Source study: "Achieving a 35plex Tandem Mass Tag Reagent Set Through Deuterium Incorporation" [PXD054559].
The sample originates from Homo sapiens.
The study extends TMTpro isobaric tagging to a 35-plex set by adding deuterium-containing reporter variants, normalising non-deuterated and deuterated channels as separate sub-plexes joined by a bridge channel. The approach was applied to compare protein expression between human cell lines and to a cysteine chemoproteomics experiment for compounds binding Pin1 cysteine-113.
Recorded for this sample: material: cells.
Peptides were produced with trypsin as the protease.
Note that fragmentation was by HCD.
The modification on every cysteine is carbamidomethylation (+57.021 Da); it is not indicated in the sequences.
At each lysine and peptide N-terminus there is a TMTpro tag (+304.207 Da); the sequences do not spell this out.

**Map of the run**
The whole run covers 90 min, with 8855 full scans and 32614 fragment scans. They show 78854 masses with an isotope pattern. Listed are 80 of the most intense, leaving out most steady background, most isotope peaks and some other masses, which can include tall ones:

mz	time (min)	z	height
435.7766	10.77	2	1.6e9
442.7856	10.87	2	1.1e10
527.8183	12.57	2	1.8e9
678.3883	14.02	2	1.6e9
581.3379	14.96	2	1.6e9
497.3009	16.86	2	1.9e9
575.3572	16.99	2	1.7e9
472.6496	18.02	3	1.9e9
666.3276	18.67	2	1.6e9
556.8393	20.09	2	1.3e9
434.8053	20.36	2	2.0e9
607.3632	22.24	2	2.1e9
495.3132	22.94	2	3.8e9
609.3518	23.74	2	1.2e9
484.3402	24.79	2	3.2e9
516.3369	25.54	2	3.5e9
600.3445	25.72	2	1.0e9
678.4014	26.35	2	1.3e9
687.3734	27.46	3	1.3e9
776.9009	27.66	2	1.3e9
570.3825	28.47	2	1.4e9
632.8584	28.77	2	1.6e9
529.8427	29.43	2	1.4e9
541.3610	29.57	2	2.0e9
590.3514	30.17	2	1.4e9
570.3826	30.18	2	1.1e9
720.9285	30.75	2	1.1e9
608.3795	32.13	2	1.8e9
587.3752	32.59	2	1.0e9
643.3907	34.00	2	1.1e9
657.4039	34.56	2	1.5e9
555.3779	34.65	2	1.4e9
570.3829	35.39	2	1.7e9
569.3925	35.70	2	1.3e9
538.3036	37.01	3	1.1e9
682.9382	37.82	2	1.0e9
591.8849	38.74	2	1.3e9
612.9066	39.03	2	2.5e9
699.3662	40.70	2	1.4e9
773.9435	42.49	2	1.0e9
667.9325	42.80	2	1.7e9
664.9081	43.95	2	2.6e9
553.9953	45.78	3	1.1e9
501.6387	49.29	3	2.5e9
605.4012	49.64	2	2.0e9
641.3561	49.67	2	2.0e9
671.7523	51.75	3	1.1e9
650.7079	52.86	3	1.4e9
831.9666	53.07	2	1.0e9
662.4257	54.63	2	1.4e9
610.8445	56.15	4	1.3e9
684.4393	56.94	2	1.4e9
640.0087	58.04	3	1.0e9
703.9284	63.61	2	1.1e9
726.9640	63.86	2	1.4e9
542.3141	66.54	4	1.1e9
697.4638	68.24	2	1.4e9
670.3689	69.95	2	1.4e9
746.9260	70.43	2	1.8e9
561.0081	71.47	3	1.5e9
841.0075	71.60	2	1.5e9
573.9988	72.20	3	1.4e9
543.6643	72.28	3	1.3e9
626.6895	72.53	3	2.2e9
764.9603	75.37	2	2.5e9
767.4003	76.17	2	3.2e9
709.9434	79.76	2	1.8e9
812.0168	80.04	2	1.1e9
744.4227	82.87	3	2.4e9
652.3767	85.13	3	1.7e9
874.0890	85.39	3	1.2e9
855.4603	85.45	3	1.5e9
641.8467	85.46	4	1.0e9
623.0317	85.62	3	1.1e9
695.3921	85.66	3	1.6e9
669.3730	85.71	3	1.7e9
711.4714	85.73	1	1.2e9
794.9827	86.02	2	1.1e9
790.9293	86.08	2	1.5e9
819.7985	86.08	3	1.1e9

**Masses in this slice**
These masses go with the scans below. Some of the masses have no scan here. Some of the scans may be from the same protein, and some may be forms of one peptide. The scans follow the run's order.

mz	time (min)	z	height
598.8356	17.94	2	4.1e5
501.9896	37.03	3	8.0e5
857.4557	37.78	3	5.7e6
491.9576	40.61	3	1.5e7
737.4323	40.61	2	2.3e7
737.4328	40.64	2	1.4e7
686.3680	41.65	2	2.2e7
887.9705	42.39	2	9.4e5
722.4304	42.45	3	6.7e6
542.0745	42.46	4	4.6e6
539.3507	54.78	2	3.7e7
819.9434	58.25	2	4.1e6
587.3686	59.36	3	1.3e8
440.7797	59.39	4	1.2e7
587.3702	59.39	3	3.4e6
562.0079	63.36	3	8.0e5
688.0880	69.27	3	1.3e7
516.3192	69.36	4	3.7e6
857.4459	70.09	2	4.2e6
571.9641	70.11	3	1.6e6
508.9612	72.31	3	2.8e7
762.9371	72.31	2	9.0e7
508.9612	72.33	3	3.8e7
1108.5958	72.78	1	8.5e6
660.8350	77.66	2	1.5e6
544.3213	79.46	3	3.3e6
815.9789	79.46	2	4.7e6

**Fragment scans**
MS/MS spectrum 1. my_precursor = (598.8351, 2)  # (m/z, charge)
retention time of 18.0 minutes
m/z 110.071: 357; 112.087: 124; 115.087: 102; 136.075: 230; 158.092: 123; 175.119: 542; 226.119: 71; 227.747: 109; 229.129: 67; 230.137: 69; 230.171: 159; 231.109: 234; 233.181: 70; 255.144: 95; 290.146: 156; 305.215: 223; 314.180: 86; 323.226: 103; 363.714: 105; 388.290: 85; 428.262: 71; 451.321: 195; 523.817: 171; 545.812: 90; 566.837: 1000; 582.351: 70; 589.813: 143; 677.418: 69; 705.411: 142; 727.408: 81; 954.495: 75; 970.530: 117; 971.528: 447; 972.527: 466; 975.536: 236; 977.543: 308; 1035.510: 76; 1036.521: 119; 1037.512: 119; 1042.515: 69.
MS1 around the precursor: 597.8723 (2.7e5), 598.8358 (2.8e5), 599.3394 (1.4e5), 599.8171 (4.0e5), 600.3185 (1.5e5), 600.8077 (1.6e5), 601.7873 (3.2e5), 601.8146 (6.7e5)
ID: TIGEM[+15.9949]VAR (prob. 90%)
From: Transcription termination factor 1 (TTF1, Q15361)
What each peak is:
m/z 110.071: 357 = ?; 112.087: 124 = imm R-NH3; 115.087: 102 = ?; 136.075: 230 = ?; 158.092: 123 = y1-NH3; 175.119: 542 = y1; 226.119: 71 = ?; 227.747: 109 = ?; 229.129: 67 = y2-NH3; 230.137: 69 = ?; 230.171: 159 = ?; 231.109: 234 = ?; 233.181: 70 = ?; 255.144: 95 = ?; 290.146: 156 = ?; 305.215: 223 = tag ion; 314.180: 86 = ?; 323.226: 103 = ?; 363.714: 105 = ?; 388.290: 85 = ?; 428.262: 71 = y4-CH4SO; 451.321: 195 = ?; 523.817: 171 = ?; 545.812: 90 = ?; 566.837: 1000 = prec-CH4SO++; 582.351: 70 = ?; 589.813: 143 = ?; 677.418: 69 = a4; 705.411: 142 = b4; 727.408: 81 = y7-CH4SO; 954.495: 75 = ?; 970.530: 117 = ?; 971.528: 447 = ?; 972.527: 466 = ?; 975.536: 236 = ?; 977.543: 308 = ?; 1035.510: 76 = ?; 1036.521: 119 = ?; 1037.512: 119 = ?; 1042.515: 69 = ?.

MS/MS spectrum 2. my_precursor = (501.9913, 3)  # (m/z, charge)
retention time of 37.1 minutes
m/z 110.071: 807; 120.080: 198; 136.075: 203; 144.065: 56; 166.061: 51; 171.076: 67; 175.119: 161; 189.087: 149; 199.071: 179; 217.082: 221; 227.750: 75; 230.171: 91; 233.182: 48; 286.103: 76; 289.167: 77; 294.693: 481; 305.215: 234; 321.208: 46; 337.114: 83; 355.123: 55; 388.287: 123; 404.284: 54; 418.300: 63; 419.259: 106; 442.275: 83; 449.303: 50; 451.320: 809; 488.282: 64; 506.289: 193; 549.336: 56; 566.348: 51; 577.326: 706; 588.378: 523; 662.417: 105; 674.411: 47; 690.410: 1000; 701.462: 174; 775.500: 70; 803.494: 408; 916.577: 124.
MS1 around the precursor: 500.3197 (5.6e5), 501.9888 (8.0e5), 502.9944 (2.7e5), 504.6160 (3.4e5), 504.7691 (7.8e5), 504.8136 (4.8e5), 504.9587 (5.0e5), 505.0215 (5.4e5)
ID: NSALIIHK (prob. 90%)
From: Zinc finger protein 845 (ZNF845, Q96IR2)
What each peak is:
m/z 110.071: 807 = imm H; 120.080: 198 = ?; 136.075: 203 = ?; 144.065: 56 = ?; 166.061: 51 = ?; 171.076: 67 = ?; 175.119: 161 = ?; 189.087: 149 = ?; 199.071: 179 = ?; 217.082: 221 = ?; 227.750: 75 = ?; 230.171: 91 = ?; 233.182: 48 = ?; 286.103: 76 = ?; 289.167: 77 = ?; 294.693: 481 = y2++; 305.215: 234 = tag ion; 321.208: 46 = ?; 337.114: 83 = ?; 355.123: 55 = ?; 388.287: 123 = ?; 404.284: 54 = ?; 418.300: 63 = ?; 419.259: 106 = b1; 442.275: 83 = ?; 449.303: 50 = ?; 451.320: 809 = y1; 488.282: 64 = b2-H2O; 506.289: 193 = b2; 549.336: 56 = a3; 566.348: 51 = ?; 577.326: 706 = b3; 588.378: 523 = y2; 662.417: 105 = a4; 674.411: 47 = ?; 690.410: 1000 = b4; 701.462: 174 = y3; 775.500: 70 = a5; 803.494: 408 = b5; 916.577: 124 = b6.

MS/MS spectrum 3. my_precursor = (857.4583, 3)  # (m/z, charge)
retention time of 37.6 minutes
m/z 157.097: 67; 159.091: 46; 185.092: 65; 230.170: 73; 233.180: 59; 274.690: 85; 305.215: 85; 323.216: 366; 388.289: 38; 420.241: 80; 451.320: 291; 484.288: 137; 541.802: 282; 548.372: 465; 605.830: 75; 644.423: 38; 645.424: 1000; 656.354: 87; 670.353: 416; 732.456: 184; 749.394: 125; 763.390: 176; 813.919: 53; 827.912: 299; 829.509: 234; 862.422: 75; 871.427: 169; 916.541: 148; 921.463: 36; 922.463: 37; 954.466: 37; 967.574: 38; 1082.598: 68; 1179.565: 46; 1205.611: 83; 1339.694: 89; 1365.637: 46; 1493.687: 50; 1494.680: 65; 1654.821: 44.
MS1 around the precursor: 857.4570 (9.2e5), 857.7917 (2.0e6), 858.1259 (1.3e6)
ID: DKDDQEWESPSPPK (prob. 99%)
From: Death-associated protein 1 (DAP, P51397)
What each peak is:
m/z 157.097: 67 = SP-CO internal; 159.091: 46 = imm W; 185.092: 65 = SP internal; 230.170: 73 = ?; 233.180: 59 = ?; 274.690: 85 = y2++; 305.215: 85 = tag ion; 323.216: 366 = y3++; 388.289: 38 = ?; 420.241: 80 = b1; 451.320: 291 = y1; 484.288: 137 = b3++; 541.802: 282 = b4++; 548.372: 465 = y2; 605.830: 75 = b5++; 644.423: 38 = ?; 645.424: 1000 = y3; 656.354: 87 = ?; 670.353: 416 = b6++; 732.456: 184 = y4; 749.394: 125 = ?; 763.390: 176 = b7++; 813.919: 53 = ?; 827.912: 299 = b8++; 829.509: 234 = y5; 862.422: 75 = b9-H2O++; 871.427: 169 = b9++; 916.541: 148 = y6; 921.463: 36 = ?; 922.463: 37 = ?; 954.466: 37 = b11-H2O++; 967.574: 38 = b3; 1082.598: 68 = b4; 1179.565: 46 = ?; 1205.611: 83 = ?; 1339.694: 89 = b6; 1365.637: 46 = ?; 1493.687: 50 = ?; 1494.680: 65 = ?; 1654.821: 44 = b8.

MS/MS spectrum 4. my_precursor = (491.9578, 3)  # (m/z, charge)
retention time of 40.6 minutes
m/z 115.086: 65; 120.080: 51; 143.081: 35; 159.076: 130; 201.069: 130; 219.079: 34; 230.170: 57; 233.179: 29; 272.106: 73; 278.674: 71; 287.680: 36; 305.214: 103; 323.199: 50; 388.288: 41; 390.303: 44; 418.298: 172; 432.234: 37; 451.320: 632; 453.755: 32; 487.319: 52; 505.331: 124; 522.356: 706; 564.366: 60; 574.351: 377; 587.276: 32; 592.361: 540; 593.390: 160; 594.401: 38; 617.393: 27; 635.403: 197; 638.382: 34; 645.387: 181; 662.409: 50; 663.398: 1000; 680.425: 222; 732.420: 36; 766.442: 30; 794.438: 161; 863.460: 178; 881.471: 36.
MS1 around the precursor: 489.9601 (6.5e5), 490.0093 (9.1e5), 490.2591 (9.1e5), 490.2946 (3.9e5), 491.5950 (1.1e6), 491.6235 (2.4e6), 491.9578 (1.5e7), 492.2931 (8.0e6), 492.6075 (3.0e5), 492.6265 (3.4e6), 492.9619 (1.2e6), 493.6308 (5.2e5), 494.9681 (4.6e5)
ID: LSSAMSAAK (prob. 99%)
From: Malate dehydrogenase, cytoplasmic (MDH1, P40925)
What each peak is:
m/z 115.086: 65 = AA-CO internal; 120.080: 51 = ?; 143.081: 35 = AA internal; 159.076: 130 = SA internal; 201.069: 130 = MS-H2O internal; 219.079: 34 = MS internal; 230.170: 57 = ?; 233.179: 29 = ?; 272.106: 73 = ?; 278.674: 71 = ?; 287.680: 36 = ?; 305.214: 103 = tag ion; 323.199: 50 = ?; 388.288: 41 = ?; 390.303: 44 = a1; 418.298: 172 = b1; 432.234: 37 = ?; 451.320: 632 = y1; 453.755: 32 = ?; 487.319: 52 = b2-H2O; 505.331: 124 = b2; 522.356: 706 = y2; 564.366: 60 = a3; 574.351: 377 = b3-H2O; 587.276: 32 = ?; 592.361: 540 = b3; 593.390: 160 = y3; 594.401: 38 = ?; 617.393: 27 = ?; 635.403: 197 = a4; 638.382: 34 = ?; 645.387: 181 = b4-H2O; 662.409: 50 = y4-H2O; 663.398: 1000 = b4; 680.425: 222 = y4; 732.420: 36 = ?; 766.442: 30 = a5; 794.438: 161 = b5; 863.460: 178 = b6-H2O; 881.471: 36 = b6.

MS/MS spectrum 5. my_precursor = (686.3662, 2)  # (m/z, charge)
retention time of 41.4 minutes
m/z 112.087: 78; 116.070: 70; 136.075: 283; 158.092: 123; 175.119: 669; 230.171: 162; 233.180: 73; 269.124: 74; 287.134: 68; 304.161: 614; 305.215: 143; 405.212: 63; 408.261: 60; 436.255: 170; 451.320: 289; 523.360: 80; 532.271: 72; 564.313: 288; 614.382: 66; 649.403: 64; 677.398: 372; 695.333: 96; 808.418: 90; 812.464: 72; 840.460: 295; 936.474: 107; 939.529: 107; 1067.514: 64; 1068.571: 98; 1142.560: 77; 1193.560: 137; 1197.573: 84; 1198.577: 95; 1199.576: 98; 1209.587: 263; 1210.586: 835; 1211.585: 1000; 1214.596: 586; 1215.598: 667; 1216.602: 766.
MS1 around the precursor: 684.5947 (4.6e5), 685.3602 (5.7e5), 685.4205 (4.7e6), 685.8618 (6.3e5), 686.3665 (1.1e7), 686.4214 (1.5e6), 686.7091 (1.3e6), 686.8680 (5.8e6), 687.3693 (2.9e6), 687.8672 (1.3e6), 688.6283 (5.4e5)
ID: MQLYVEER (prob. 99%)
From: Mitotic spindle assembly checkpoint protein MAD2B (MAD2L2, Q9UI95)
What each peak is:
m/z 112.087: 78 = imm R-NH3; 116.070: 70 = ?; 136.075: 283 = imm Y; 158.092: 123 = y1-NH3; 175.119: 669 = y1; 230.171: 162 = ?; 233.180: 73 = ?; 269.124: 74 = ?; 287.134: 68 = y2-NH3; 304.161: 614 = y2; 305.215: 143 = tag ion; 405.212: 63 = QLY internal; 408.261: 60 = a1; 436.255: 170 = b1; 451.320: 289 = ?; 523.360: 80 = ?; 532.271: 72 = y4; 564.313: 288 = b2; 614.382: 66 = ?; 649.403: 64 = a3; 677.398: 372 = b3; 695.333: 96 = y5; 808.418: 90 = y6; 812.464: 72 = a4; 840.460: 295 = b4; 936.474: 107 = y7; 939.529: 107 = b5; 1067.514: 64 = ?; 1068.571: 98 = b6; 1142.560: 77 = ?; 1193.560: 137 = ?; 1197.573: 84 = ?; 1198.577: 95 = ?; 1199.576: 98 = ?; 1209.587: 263 = ?; 1210.586: 835 = ?; 1211.585: 1000 = ?; 1214.596: 586 = ?; 1215.598: 667 = ?; 1216.602: 766 = ?.

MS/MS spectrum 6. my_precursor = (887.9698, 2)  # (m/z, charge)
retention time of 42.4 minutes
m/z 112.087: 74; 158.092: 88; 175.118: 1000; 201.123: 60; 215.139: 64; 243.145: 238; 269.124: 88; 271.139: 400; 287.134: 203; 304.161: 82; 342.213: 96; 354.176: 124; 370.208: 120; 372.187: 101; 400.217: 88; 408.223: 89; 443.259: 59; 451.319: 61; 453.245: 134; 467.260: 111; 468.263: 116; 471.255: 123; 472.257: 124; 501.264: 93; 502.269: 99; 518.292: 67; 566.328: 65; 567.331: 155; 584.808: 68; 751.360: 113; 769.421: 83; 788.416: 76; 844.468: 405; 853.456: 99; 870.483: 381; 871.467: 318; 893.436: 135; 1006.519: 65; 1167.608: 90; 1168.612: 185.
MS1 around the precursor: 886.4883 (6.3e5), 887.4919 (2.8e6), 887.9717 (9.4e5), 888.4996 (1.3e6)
ID: AEMDAAIASCK (prob. 90%)
From: Methylmalonate-semialdehyde/malonate-semialdehyde dehydrogenase [acylating], mitochondrial (ALDH6A1, Q02252)
What each peak is:
m/z 112.087: 74 = ?; 158.092: 88 = ?; 175.118: 1000 = ?; 201.123: 60 = ?; 215.139: 64 = ?; 243.145: 238 = ?; 269.124: 88 = ?; 271.139: 400 = ?; 287.134: 203 = ?; 304.161: 82 = ?; 342.213: 96 = ?; 354.176: 124 = ?; 370.208: 120 = ?; 372.187: 101 = ?; 400.217: 88 = ?; 408.223: 89 = ?; 443.259: 59 = ?; 451.319: 61 = y1; 453.245: 134 = ?; 467.260: 111 = ?; 468.263: 116 = ?; 471.255: 123 = ?; 472.257: 124 = ?; 501.264: 93 = ?; 502.269: 99 = ?; 518.292: 67 = ?; 566.328: 65 = ?; 567.331: 155 = ?; 584.808: 68 = ?; 751.360: 113 = b4; 769.421: 83 = y4; 788.416: 76 = ?; 844.468: 405 = ?; 853.456: 99 = ?; 870.483: 381 = ?; 871.467: 318 = ?; 893.436: 135 = b6; 1006.519: 65 = b7; 1167.608: 90 = ?; 1168.612: 185 = ?.

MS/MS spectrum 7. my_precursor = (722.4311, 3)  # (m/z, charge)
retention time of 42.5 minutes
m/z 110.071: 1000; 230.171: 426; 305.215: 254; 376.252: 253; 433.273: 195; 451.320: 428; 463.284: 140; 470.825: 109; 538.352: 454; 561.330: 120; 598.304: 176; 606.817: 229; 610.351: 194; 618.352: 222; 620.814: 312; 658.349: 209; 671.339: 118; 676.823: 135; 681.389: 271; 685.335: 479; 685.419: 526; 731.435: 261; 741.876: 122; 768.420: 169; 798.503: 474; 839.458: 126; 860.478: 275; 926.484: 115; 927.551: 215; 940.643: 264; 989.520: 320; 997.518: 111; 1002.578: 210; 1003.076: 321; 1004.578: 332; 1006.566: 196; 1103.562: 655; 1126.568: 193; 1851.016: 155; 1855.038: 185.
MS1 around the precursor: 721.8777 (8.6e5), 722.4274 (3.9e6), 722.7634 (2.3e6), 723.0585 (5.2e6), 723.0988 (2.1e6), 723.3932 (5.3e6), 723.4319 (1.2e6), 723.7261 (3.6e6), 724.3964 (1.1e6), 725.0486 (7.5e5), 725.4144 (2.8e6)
ID: ASFASASAEVGKK (prob. 99%)
From: Ribosomal RNA-processing protein 8 (RRP8, O43159)
What each peak is:
m/z 110.071: 1000 = ?; 230.171: 426 = ?; 305.215: 254 = tag ion; 376.252: 253 = b1; 433.273: 195 = ?; 451.320: 428 = y1; 463.284: 140 = b2; 470.825: 109 = y3++; 538.352: 454 = ?; 561.330: 120 = ?; 598.304: 176 = ?; 606.817: 229 = ?; 610.351: 194 = b3; 618.352: 222 = ?; 620.814: 312 = ?; 658.349: 209 = ?; 671.339: 118 = ?; 676.823: 135 = ?; 681.389: 271 = b4; 685.335: 479 = ?; 685.419: 526 = ?; 731.435: 261 = ?; 741.876: 122 = ?; 768.420: 169 = b5; 798.503: 474 = ?; 839.458: 126 = b6; 860.478: 275 = ?; 926.484: 115 = b7; 927.551: 215 = ?; 940.643: 264 = y3; 989.520: 320 = ?; 997.518: 111 = b8; 1002.578: 210 = ?; 1003.076: 321 = ?; 1004.578: 332 = ?; 1006.566: 196 = ?; 1103.562: 655 = ?; 1126.568: 193 = b9; 1851.016: 155 = ?; 1855.038: 185 = ?.
Probable co-eluting peptide: QQGLEENHELFSK, 3+, precursor 723.06. Ions: y2 538.352, b2 561.330, b3 618.352, y3 685.419, b4 731.435, y4 798.503, b5 860.478, y5 927.551, b6 989.520, b7 1103.562

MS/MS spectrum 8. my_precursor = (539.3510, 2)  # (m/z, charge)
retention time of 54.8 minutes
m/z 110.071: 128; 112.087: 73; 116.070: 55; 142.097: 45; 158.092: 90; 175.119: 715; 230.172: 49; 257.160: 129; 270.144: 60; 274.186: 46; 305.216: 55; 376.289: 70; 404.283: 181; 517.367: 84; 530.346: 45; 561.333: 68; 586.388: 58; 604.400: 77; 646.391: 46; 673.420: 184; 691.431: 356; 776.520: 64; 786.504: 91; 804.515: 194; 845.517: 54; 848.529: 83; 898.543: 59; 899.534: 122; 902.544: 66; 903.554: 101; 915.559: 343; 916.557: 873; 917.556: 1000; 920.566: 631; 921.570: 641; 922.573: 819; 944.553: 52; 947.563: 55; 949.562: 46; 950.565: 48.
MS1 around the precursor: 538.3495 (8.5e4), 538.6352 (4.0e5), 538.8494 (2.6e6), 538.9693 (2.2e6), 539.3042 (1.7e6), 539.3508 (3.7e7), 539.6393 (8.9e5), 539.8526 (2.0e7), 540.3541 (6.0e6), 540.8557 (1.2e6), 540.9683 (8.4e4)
ID: VLSSLVR (prob. 99%)
From: Ribonuclease P/MRP protein subunit POP5 (POP5, Q969H6)
What each peak is:
m/z 110.071: 128 = ?; 112.087: 73 = imm R-NH3; 116.070: 55 = ?; 142.097: 45 = ?; 158.092: 90 = y1-NH3; 175.119: 715 = y1; 230.172: 49 = ?; 257.160: 129 = y2-NH3; 270.144: 60 = ?; 274.186: 46 = y2; 305.216: 55 = tag ion; 376.289: 70 = a1; 404.283: 181 = b1; 517.367: 84 = b2; 530.346: 45 = prec-H2O++; 561.333: 68 = y5; 586.388: 58 = b3-H2O; 604.400: 77 = b3; 646.391: 46 = ?; 673.420: 184 = b4-H2O; 691.431: 356 = b4; 776.520: 64 = a5; 786.504: 91 = b5-H2O; 804.515: 194 = b5; 845.517: 54 = ?; 848.529: 83 = ?; 898.543: 59 = ?; 899.534: 122 = ?; 902.544: 66 = ?; 903.554: 101 = ?; 915.559: 343 = ?; 916.557: 873 = ?; 917.556: 1000 = ?; 920.566: 631 = ?; 921.570: 641 = ?; 922.573: 819 = ?; 944.553: 52 = ?; 947.563: 55 = ?; 949.562: 46 = ?; 950.565: 48 = ?.

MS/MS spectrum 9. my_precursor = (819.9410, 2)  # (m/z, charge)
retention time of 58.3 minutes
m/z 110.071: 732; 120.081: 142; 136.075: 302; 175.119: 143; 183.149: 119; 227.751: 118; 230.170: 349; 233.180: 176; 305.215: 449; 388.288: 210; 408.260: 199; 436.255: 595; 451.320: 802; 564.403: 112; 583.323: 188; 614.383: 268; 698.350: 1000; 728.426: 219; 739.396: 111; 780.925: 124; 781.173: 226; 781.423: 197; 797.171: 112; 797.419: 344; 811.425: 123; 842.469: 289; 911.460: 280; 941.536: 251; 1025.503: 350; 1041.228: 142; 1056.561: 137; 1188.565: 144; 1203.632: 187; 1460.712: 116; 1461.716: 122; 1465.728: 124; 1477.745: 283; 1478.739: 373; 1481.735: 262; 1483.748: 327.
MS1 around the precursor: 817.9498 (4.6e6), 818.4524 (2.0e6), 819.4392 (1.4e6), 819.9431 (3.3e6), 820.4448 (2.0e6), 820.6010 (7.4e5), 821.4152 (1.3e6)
ID: MFDVNNYK (prob. 99%)
From: Transcription termination factor 1 (TTF1, Q15361)
What each peak is:
m/z 110.071: 732 = ?; 120.081: 142 = imm F; 136.075: 302 = imm Y; 175.119: 143 = ?; 183.149: 119 = ?; 227.751: 118 = ?; 230.170: 349 = ?; 233.180: 176 = ?; 305.215: 449 = tag ion; 388.288: 210 = ?; 408.260: 199 = a1; 436.255: 595 = b1; 451.320: 802 = y1; 564.403: 112 = ?; 583.323: 188 = b2; 614.383: 268 = y2; 698.350: 1000 = b3; 728.426: 219 = y3; 739.396: 111 = ?; 780.925: 124 = ?; 781.173: 226 = ?; 781.423: 197 = ?; 797.171: 112 = ?; 797.419: 344 = b4; 811.425: 123 = prec-NH3++; 842.469: 289 = y4; 911.460: 280 = b5; 941.536: 251 = y5; 1025.503: 350 = b6; 1041.228: 142 = ?; 1056.561: 137 = y6; 1188.565: 144 = b7; 1203.632: 187 = y7; 1460.712: 116 = ?; 1461.716: 122 = ?; 1465.728: 124 = ?; 1477.745: 283 = ?; 1478.739: 373 = ?; 1481.735: 262 = ?; 1483.748: 327 = ?.

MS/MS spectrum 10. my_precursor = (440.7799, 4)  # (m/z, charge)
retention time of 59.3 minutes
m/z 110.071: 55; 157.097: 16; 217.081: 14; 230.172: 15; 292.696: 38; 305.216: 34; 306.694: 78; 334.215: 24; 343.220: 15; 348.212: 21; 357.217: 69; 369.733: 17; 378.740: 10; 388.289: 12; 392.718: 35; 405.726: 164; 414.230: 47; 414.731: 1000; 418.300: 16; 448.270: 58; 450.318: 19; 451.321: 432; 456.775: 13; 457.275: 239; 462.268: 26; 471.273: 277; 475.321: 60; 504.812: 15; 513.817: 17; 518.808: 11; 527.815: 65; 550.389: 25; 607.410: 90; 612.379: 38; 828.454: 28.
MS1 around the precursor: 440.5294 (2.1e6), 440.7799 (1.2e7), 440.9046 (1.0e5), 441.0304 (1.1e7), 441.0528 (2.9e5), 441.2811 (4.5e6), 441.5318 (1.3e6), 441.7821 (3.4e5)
ID: LGHTDILVGVK (prob. 99%)
From: Exosome complex component RRP42 (EXOSC7, Q15024)
What each peak is:
m/z 110.071: 55 = imm H; 157.097: 16 = VG internal; 217.081: 14 = TD internal; 230.172: 15 = ?; 292.696: 38 = ?; 305.216: 34 = tag ion; 306.694: 78 = b3++; 334.215: 24 = ?; 343.220: 15 = ?; 348.212: 21 = b4-H2O++; 357.217: 69 = b4++; 369.733: 17 = ?; 378.740: 10 = ?; 388.289: 12 = ?; 392.718: 35 = ?; 405.726: 164 = b5-H2O++; 414.230: 47 = ?; 414.731: 1000 = b5++; 418.300: 16 = b1; 448.270: 58 = y10+++; 450.318: 19 = ?; 451.321: 432 = y1; 456.775: 13 = ?; 457.275: 239 = ?; 462.268: 26 = b6-H2O++; 471.273: 277 = b6++; 475.321: 60 = b2; 504.812: 15 = ?; 513.817: 17 = ?; 518.808: 11 = b7-H2O++; 527.815: 65 = b7++; 550.389: 25 = y2; 607.410: 90 = y3; 612.379: 38 = b3; 828.454: 28 = b5.

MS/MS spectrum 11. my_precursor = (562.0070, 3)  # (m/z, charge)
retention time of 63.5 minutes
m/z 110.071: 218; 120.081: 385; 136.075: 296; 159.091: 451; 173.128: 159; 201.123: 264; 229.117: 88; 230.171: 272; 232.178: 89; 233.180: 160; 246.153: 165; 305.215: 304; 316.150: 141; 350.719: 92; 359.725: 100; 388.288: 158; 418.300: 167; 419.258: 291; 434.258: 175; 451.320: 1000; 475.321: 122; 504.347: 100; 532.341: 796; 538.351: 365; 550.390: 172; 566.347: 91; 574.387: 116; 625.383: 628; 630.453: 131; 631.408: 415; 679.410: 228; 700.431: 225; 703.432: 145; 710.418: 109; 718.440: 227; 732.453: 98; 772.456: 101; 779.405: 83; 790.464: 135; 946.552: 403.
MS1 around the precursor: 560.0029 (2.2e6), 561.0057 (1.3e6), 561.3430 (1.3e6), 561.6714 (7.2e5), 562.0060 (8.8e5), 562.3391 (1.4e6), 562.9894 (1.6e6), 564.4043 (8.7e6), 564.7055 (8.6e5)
ID: NLVSLDISSK (prob. 99%)
From: Zinc finger protein 845 (ZNF845, Q96IR2) (or a close relative)
What each peak is:
m/z 110.071: 218 = ?; 120.081: 385 = ?; 136.075: 296 = ?; 159.091: 451 = ?; 173.128: 159 = SL-CO internal; 201.123: 264 = SL internal; 229.117: 88 = LD internal; 230.171: 272 = ?; 232.178: 89 = ?; 233.180: 160 = ?; 246.153: 165 = ?; 305.215: 304 = tag ion; 316.150: 141 = SLD internal; 350.719: 92 = ?; 359.725: 100 = ?; 388.288: 158 = ?; 418.300: 167 = ?; 419.258: 291 = b1; 434.258: 175 = ?; 451.320: 1000 = y1; 475.321: 122 = ?; 504.347: 100 = a2; 532.341: 796 = b2; 538.351: 365 = y2; 550.390: 172 = ?; 566.347: 91 = ?; 574.387: 116 = ?; 625.383: 628 = y3; 630.453: 131 = ?; 631.408: 415 = b3; 679.410: 228 = ?; 700.431: 225 = b4-H2O; 703.432: 145 = ?; 710.418: 109 = ?; 718.440: 227 = b4; 732.453: 98 = ?; 772.456: 101 = ?; 779.405: 83 = ?; 790.464: 135 = ?; 946.552: 403 = b6.

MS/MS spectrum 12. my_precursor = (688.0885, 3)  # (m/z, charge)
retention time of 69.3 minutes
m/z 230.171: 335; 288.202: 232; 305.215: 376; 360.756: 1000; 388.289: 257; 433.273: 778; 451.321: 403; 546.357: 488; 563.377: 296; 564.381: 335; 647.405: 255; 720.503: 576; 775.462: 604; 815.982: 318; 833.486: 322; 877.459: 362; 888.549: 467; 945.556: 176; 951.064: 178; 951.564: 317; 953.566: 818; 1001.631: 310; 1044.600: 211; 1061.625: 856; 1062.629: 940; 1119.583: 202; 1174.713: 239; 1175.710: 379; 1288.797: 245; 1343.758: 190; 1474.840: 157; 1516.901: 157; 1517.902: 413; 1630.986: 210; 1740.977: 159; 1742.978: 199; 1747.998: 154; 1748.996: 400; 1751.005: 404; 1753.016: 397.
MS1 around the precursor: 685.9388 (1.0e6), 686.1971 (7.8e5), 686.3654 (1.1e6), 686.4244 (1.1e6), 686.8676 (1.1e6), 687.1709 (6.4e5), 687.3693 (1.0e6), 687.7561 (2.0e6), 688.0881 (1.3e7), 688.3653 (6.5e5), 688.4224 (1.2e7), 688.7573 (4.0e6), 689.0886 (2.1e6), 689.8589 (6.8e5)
ID: QITQLLPEDLRK (prob. 99%)
From: 5'-deoxynucleotidase HDDC2 (HDDC2, Q7Z4H3)
What each peak is:
m/z 230.171: 335 = ?; 288.202: 232 = ?; 305.215: 376 = tag ion; 360.756: 1000 = y3++; 388.289: 257 = ?; 433.273: 778 = b1; 451.321: 403 = y1; 546.357: 488 = b2; 563.377: 296 = ?; 564.381: 335 = ?; 647.405: 255 = b3; 720.503: 576 = y3; 775.462: 604 = b4; 815.982: 318 = ?; 833.486: 322 = ?; 877.459: 362 = ?; 888.549: 467 = b5; 945.556: 176 = ?; 951.064: 178 = ?; 951.564: 317 = ?; 953.566: 818 = ?; 1001.631: 310 = b6; 1044.600: 211 = y6-NH3; 1061.625: 856 = y6; 1062.629: 940 = y6 M+1; 1119.583: 202 = ?; 1174.713: 239 = y7; 1175.710: 379 = ?; 1288.797: 245 = ?; 1343.758: 190 = ?; 1474.840: 157 = ?; 1516.901: 157 = y10; 1517.902: 413 = ?; 1630.986: 210 = ?; 1740.977: 159 = ?; 1742.978: 199 = ?; 1747.998: 154 = ?; 1748.996: 400 = ?; 1751.005: 404 = ?; 1753.016: 397 = ?.

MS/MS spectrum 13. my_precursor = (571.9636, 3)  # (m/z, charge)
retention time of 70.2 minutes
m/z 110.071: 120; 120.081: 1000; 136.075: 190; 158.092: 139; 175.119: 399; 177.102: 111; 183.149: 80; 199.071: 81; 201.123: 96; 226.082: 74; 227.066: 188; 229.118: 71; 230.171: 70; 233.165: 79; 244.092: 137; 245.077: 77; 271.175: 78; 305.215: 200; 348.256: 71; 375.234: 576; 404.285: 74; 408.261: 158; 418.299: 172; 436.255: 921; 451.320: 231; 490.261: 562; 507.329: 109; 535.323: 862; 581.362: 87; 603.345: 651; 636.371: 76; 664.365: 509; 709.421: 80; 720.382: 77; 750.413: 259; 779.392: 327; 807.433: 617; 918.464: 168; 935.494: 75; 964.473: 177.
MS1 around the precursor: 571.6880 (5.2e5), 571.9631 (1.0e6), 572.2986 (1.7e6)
ID: MVEDQGFLDSLR (prob. 99%)
From: AP-2 complex subunit beta (AP2B1, P63010)
What each peak is:
m/z 110.071: 120 = ?; 120.081: 1000 = imm F; 136.075: 190 = ?; 158.092: 139 = y1-NH3; 175.119: 399 = y1; 177.102: 111 = ?; 183.149: 80 = ?; 199.071: 81 = ?; 201.123: 96 = SL internal; 226.082: 74 = ?; 227.066: 188 = ED-H2O internal; 229.118: 71 = VE internal; 230.171: 70 = ?; 233.165: 79 = ?; 244.092: 137 = DQ internal; 245.077: 77 = ED internal; 271.175: 78 = y2-NH3; 305.215: 200 = tag ion; 348.256: 71 = ?; 375.234: 576 = y3; 404.285: 74 = ?; 408.261: 158 = a1; 418.299: 172 = ?; 436.255: 921 = b1; 451.320: 231 = ?; 490.261: 562 = y4; 507.329: 109 = a2; 535.323: 862 = b2; 581.362: 87 = ?; 603.345: 651 = y5; 636.371: 76 = a3; 664.365: 509 = b3; 709.421: 80 = ?; 720.382: 77 = ?; 750.413: 259 = y6; 779.392: 327 = b4; 807.433: 617 = y7; 918.464: 168 = y8-NH3; 935.494: 75 = y8; 964.473: 177 = b6.

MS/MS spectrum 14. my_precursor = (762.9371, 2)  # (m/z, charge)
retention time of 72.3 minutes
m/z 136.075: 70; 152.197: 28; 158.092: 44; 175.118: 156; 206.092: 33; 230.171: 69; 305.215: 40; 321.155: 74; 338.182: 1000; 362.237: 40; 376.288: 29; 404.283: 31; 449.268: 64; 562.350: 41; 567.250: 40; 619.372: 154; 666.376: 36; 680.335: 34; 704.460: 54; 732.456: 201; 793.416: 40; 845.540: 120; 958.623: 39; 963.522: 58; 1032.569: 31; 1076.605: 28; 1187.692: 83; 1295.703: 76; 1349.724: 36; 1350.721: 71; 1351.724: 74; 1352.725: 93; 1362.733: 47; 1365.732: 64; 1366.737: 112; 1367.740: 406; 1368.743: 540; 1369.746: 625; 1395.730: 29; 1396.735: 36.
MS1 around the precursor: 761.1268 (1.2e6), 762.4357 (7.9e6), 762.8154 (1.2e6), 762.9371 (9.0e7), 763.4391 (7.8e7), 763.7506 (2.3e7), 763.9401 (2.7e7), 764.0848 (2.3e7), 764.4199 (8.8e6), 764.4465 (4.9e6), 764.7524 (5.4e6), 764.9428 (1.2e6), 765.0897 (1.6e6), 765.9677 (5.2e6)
ID: GSLGILLGGDYR (prob. 99%)
From: Angiomotin (AMOT, Q4VCS5)
What each peak is:
m/z 136.075: 70 = imm Y; 152.197: 28 = ?; 158.092: 44 = y1-NH3; 175.118: 156 = y1; 206.092: 33 = ?; 230.171: 69 = ?; 305.215: 40 = tag ion; 321.155: 74 = y2-NH3; 338.182: 1000 = y2; 362.237: 40 = b1; 376.288: 29 = ?; 404.283: 31 = ?; 449.268: 64 = b2; 562.350: 41 = b3; 567.250: 40 = y5; 619.372: 154 = b4; 666.376: 36 = ?; 680.335: 34 = y6; 704.460: 54 = a5; 732.456: 201 = b5; 793.416: 40 = y7; 845.540: 120 = b6; 958.623: 39 = b7; 963.522: 58 = y9; 1032.569: 31 = ?; 1076.605: 28 = y10; 1187.692: 83 = b10; 1295.703: 76 = ?; 1349.724: 36 = ?; 1350.721: 71 = ?; 1351.724: 74 = ?; 1352.725: 93 = ?; 1362.733: 47 = ?; 1365.732: 64 = ?; 1366.737: 112 = ?; 1367.740: 406 = ?; 1368.743: 540 = ?; 1369.746: 625 = ?; 1395.730: 29 = ?; 1396.735: 36 = ?.

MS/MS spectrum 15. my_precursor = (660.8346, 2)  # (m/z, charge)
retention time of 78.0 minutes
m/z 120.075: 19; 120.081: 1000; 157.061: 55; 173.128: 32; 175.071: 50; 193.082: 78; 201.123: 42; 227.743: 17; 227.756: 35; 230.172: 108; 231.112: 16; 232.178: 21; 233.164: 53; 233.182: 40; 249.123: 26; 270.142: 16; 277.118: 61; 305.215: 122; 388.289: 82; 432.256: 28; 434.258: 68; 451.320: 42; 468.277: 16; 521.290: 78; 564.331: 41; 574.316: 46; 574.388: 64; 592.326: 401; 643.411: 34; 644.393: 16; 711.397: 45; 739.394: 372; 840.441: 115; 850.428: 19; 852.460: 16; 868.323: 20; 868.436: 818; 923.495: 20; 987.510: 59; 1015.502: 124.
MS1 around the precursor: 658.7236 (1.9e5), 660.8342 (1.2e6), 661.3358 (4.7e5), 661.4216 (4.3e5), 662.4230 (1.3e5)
ID: ESAFEFLSS (prob. 99%)
From: Malate dehydrogenase, cytoplasmic (MDH1, P40925)
What each peak is:
m/z 120.075: 19 = ?; 120.081: 1000 = imm F; 157.061: 55 = ?; 173.128: 32 = LS-CO internal; 175.071: 50 = y2-H2O; 193.082: 78 = y2; 201.123: 42 = LS internal; 227.743: 17 = ?; 227.756: 35 = ?; 230.172: 108 = ?; 231.112: 16 = ?; 232.178: 21 = ?; 233.164: 53 = ?; 233.182: 40 = ?; 249.123: 26 = FE-CO internal; 270.142: 16 = ?; 277.118: 61 = FE internal; 305.215: 122 = tag ion; 388.289: 82 = ?; 432.256: 28 = ?; 434.258: 68 = b1; 451.320: 42 = ?; 468.277: 16 = ?; 521.290: 78 = b2; 564.331: 41 = a3; 574.316: 46 = b3-H2O; 574.388: 64 = ?; 592.326: 401 = b3; 643.411: 34 = ?; 644.393: 16 = ?; 711.397: 45 = a4; 739.394: 372 = b4; 840.441: 115 = a5; 850.428: 19 = b5-H2O; 852.460: 16 = ?; 868.323: 20 = ?; 868.436: 818 = b5; 923.495: 20 = ?; 987.510: 59 = a6; 1015.502: 124 = b6.

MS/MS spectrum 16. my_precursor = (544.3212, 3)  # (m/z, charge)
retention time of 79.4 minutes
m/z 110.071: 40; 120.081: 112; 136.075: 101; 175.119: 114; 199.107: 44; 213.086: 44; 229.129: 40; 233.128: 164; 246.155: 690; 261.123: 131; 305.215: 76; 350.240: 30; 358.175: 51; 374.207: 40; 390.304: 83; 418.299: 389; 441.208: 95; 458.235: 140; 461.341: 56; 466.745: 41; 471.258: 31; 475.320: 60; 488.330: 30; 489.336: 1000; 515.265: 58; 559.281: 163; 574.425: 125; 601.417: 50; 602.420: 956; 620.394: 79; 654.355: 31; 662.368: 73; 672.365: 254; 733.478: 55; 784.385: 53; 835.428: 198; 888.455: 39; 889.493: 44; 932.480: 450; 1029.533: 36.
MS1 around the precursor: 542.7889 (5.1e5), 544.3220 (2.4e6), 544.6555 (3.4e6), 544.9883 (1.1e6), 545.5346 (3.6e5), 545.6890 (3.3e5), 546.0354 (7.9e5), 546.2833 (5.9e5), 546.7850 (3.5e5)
ID: LALPPYLTPDAR (prob. 99%)
From: Ribosomal protein S6 kinase beta-2 (RPS6KB2, Q9UBS0)
What each peak is:
m/z 110.071: 40 = ?; 120.081: 112 = ?; 136.075: 101 = imm Y; 175.119: 114 = y1; 199.107: 44 = TP internal; 213.086: 44 = PD internal; 229.129: 40 = y2-NH3; 233.128: 164 = PY-CO internal; 246.155: 690 = y2; 261.123: 131 = PY internal; 305.215: 76 = tag ion; 350.240: 30 = ?; 358.175: 51 = PPY internal; 374.207: 40 = PYL internal; 390.304: 83 = a1; 418.299: 389 = b1; 441.208: 95 = y4-NH3; 458.235: 140 = y4; 461.341: 56 = a2; 466.745: 41 = y8++; 471.258: 31 = LPPY internal; 475.320: 60 = ?; 488.330: 30 = ?; 489.336: 1000 = b2; 515.265: 58 = y9++; 559.281: 163 = y5; 574.425: 125 = a3; 601.417: 50 = ?; 602.420: 956 = b3; 620.394: 79 = ?; 654.355: 31 = y6-H2O; 662.368: 73 = ?; 672.365: 254 = y6; 733.478: 55 = ?; 784.385: 53 = ?; 835.428: 198 = y7; 888.455: 39 = ?; 889.493: 44 = ?; 932.480: 450 = y8; 1029.533: 36 = y9.

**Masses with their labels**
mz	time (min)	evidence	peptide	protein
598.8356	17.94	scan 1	TIGEM[+15.9949]VAR	TTF1
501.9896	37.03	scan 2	NSALIIHK	ZNF845
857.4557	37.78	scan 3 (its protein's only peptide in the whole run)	DKDDQEWESPSPPK	DAP (rests on one peptide)
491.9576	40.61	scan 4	LSSAMSAAK	MDH1
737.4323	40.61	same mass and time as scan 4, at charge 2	LSSAMSAAK	MDH1
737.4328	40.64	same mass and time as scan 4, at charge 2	LSSAMSAAK	MDH1
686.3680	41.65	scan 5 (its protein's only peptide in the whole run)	MQLYVEER	MAD2L2 (rests on one peptide)
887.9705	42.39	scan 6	AEMDAAIASCK	ALDH6A1
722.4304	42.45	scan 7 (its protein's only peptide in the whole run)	ASFASASAEVGKK	RRP8 (rests on one peptide)
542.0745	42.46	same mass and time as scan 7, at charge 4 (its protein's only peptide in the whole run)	ASFASASAEVGKK	RRP8 (rests on one peptide)
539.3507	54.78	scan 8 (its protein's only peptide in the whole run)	VLSSLVR	POP5 (rests on one peptide)
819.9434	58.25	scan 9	MFDVNNYK	TTF1
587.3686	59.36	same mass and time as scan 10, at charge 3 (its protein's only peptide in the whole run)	LGHTDILVGVK	EXOSC7 (rests on one peptide)
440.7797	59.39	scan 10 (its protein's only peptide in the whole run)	LGHTDILVGVK	EXOSC7 (rests on one peptide)
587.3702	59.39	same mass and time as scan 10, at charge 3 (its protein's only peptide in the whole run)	LGHTDILVGVK	EXOSC7 (rests on one peptide)
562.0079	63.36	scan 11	NLVSLDISSK	ZNF845 (or a close relative)
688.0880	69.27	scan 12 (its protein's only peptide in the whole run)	QITQLLPEDLRK	HDDC2 (rests on one peptide)
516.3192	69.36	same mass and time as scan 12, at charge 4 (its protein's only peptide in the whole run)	QITQLLPEDLRK	HDDC2 (rests on one peptide)
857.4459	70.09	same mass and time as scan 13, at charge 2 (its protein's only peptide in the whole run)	MVEDQGFLDSLR	AP2B1 (rests on one peptide)
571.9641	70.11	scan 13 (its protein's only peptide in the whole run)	MVEDQGFLDSLR	AP2B1 (rests on one peptide)
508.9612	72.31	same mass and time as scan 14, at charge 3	GSLGILLGGDYR	AMOT
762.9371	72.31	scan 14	GSLGILLGGDYR	AMOT
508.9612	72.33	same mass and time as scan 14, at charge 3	GSLGILLGGDYR	AMOT
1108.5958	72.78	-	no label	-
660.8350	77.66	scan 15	ESAFEFLSS	MDH1
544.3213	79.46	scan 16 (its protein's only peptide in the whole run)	LALPPYLTPDAR	RPS6KB2 (rests on one peptide)
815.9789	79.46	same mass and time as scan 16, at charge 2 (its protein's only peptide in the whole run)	LALPPYLTPDAR	RPS6KB2 (rests on one peptide)

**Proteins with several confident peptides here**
- Scans 1 and 9: 2 peptides of Transcription termination factor 1 (TTF1, Q15361). These scans cover residues 610-617 and 641-648 of its 905 residues.
- Scans 2 and 11: 2 peptides of Zinc finger protein 845 (ZNF845, Q96IR2). These scans cover residues 43-52 and 703-710 of its 970 residues. 1 of the peptides could also come from a close relative.
- Scans 4 and 15: 2 peptides of Malate dehydrogenase, cytoplasmic (MDH1, P40925). These scans cover residues 240-248 and 325-333 of its 334 residues.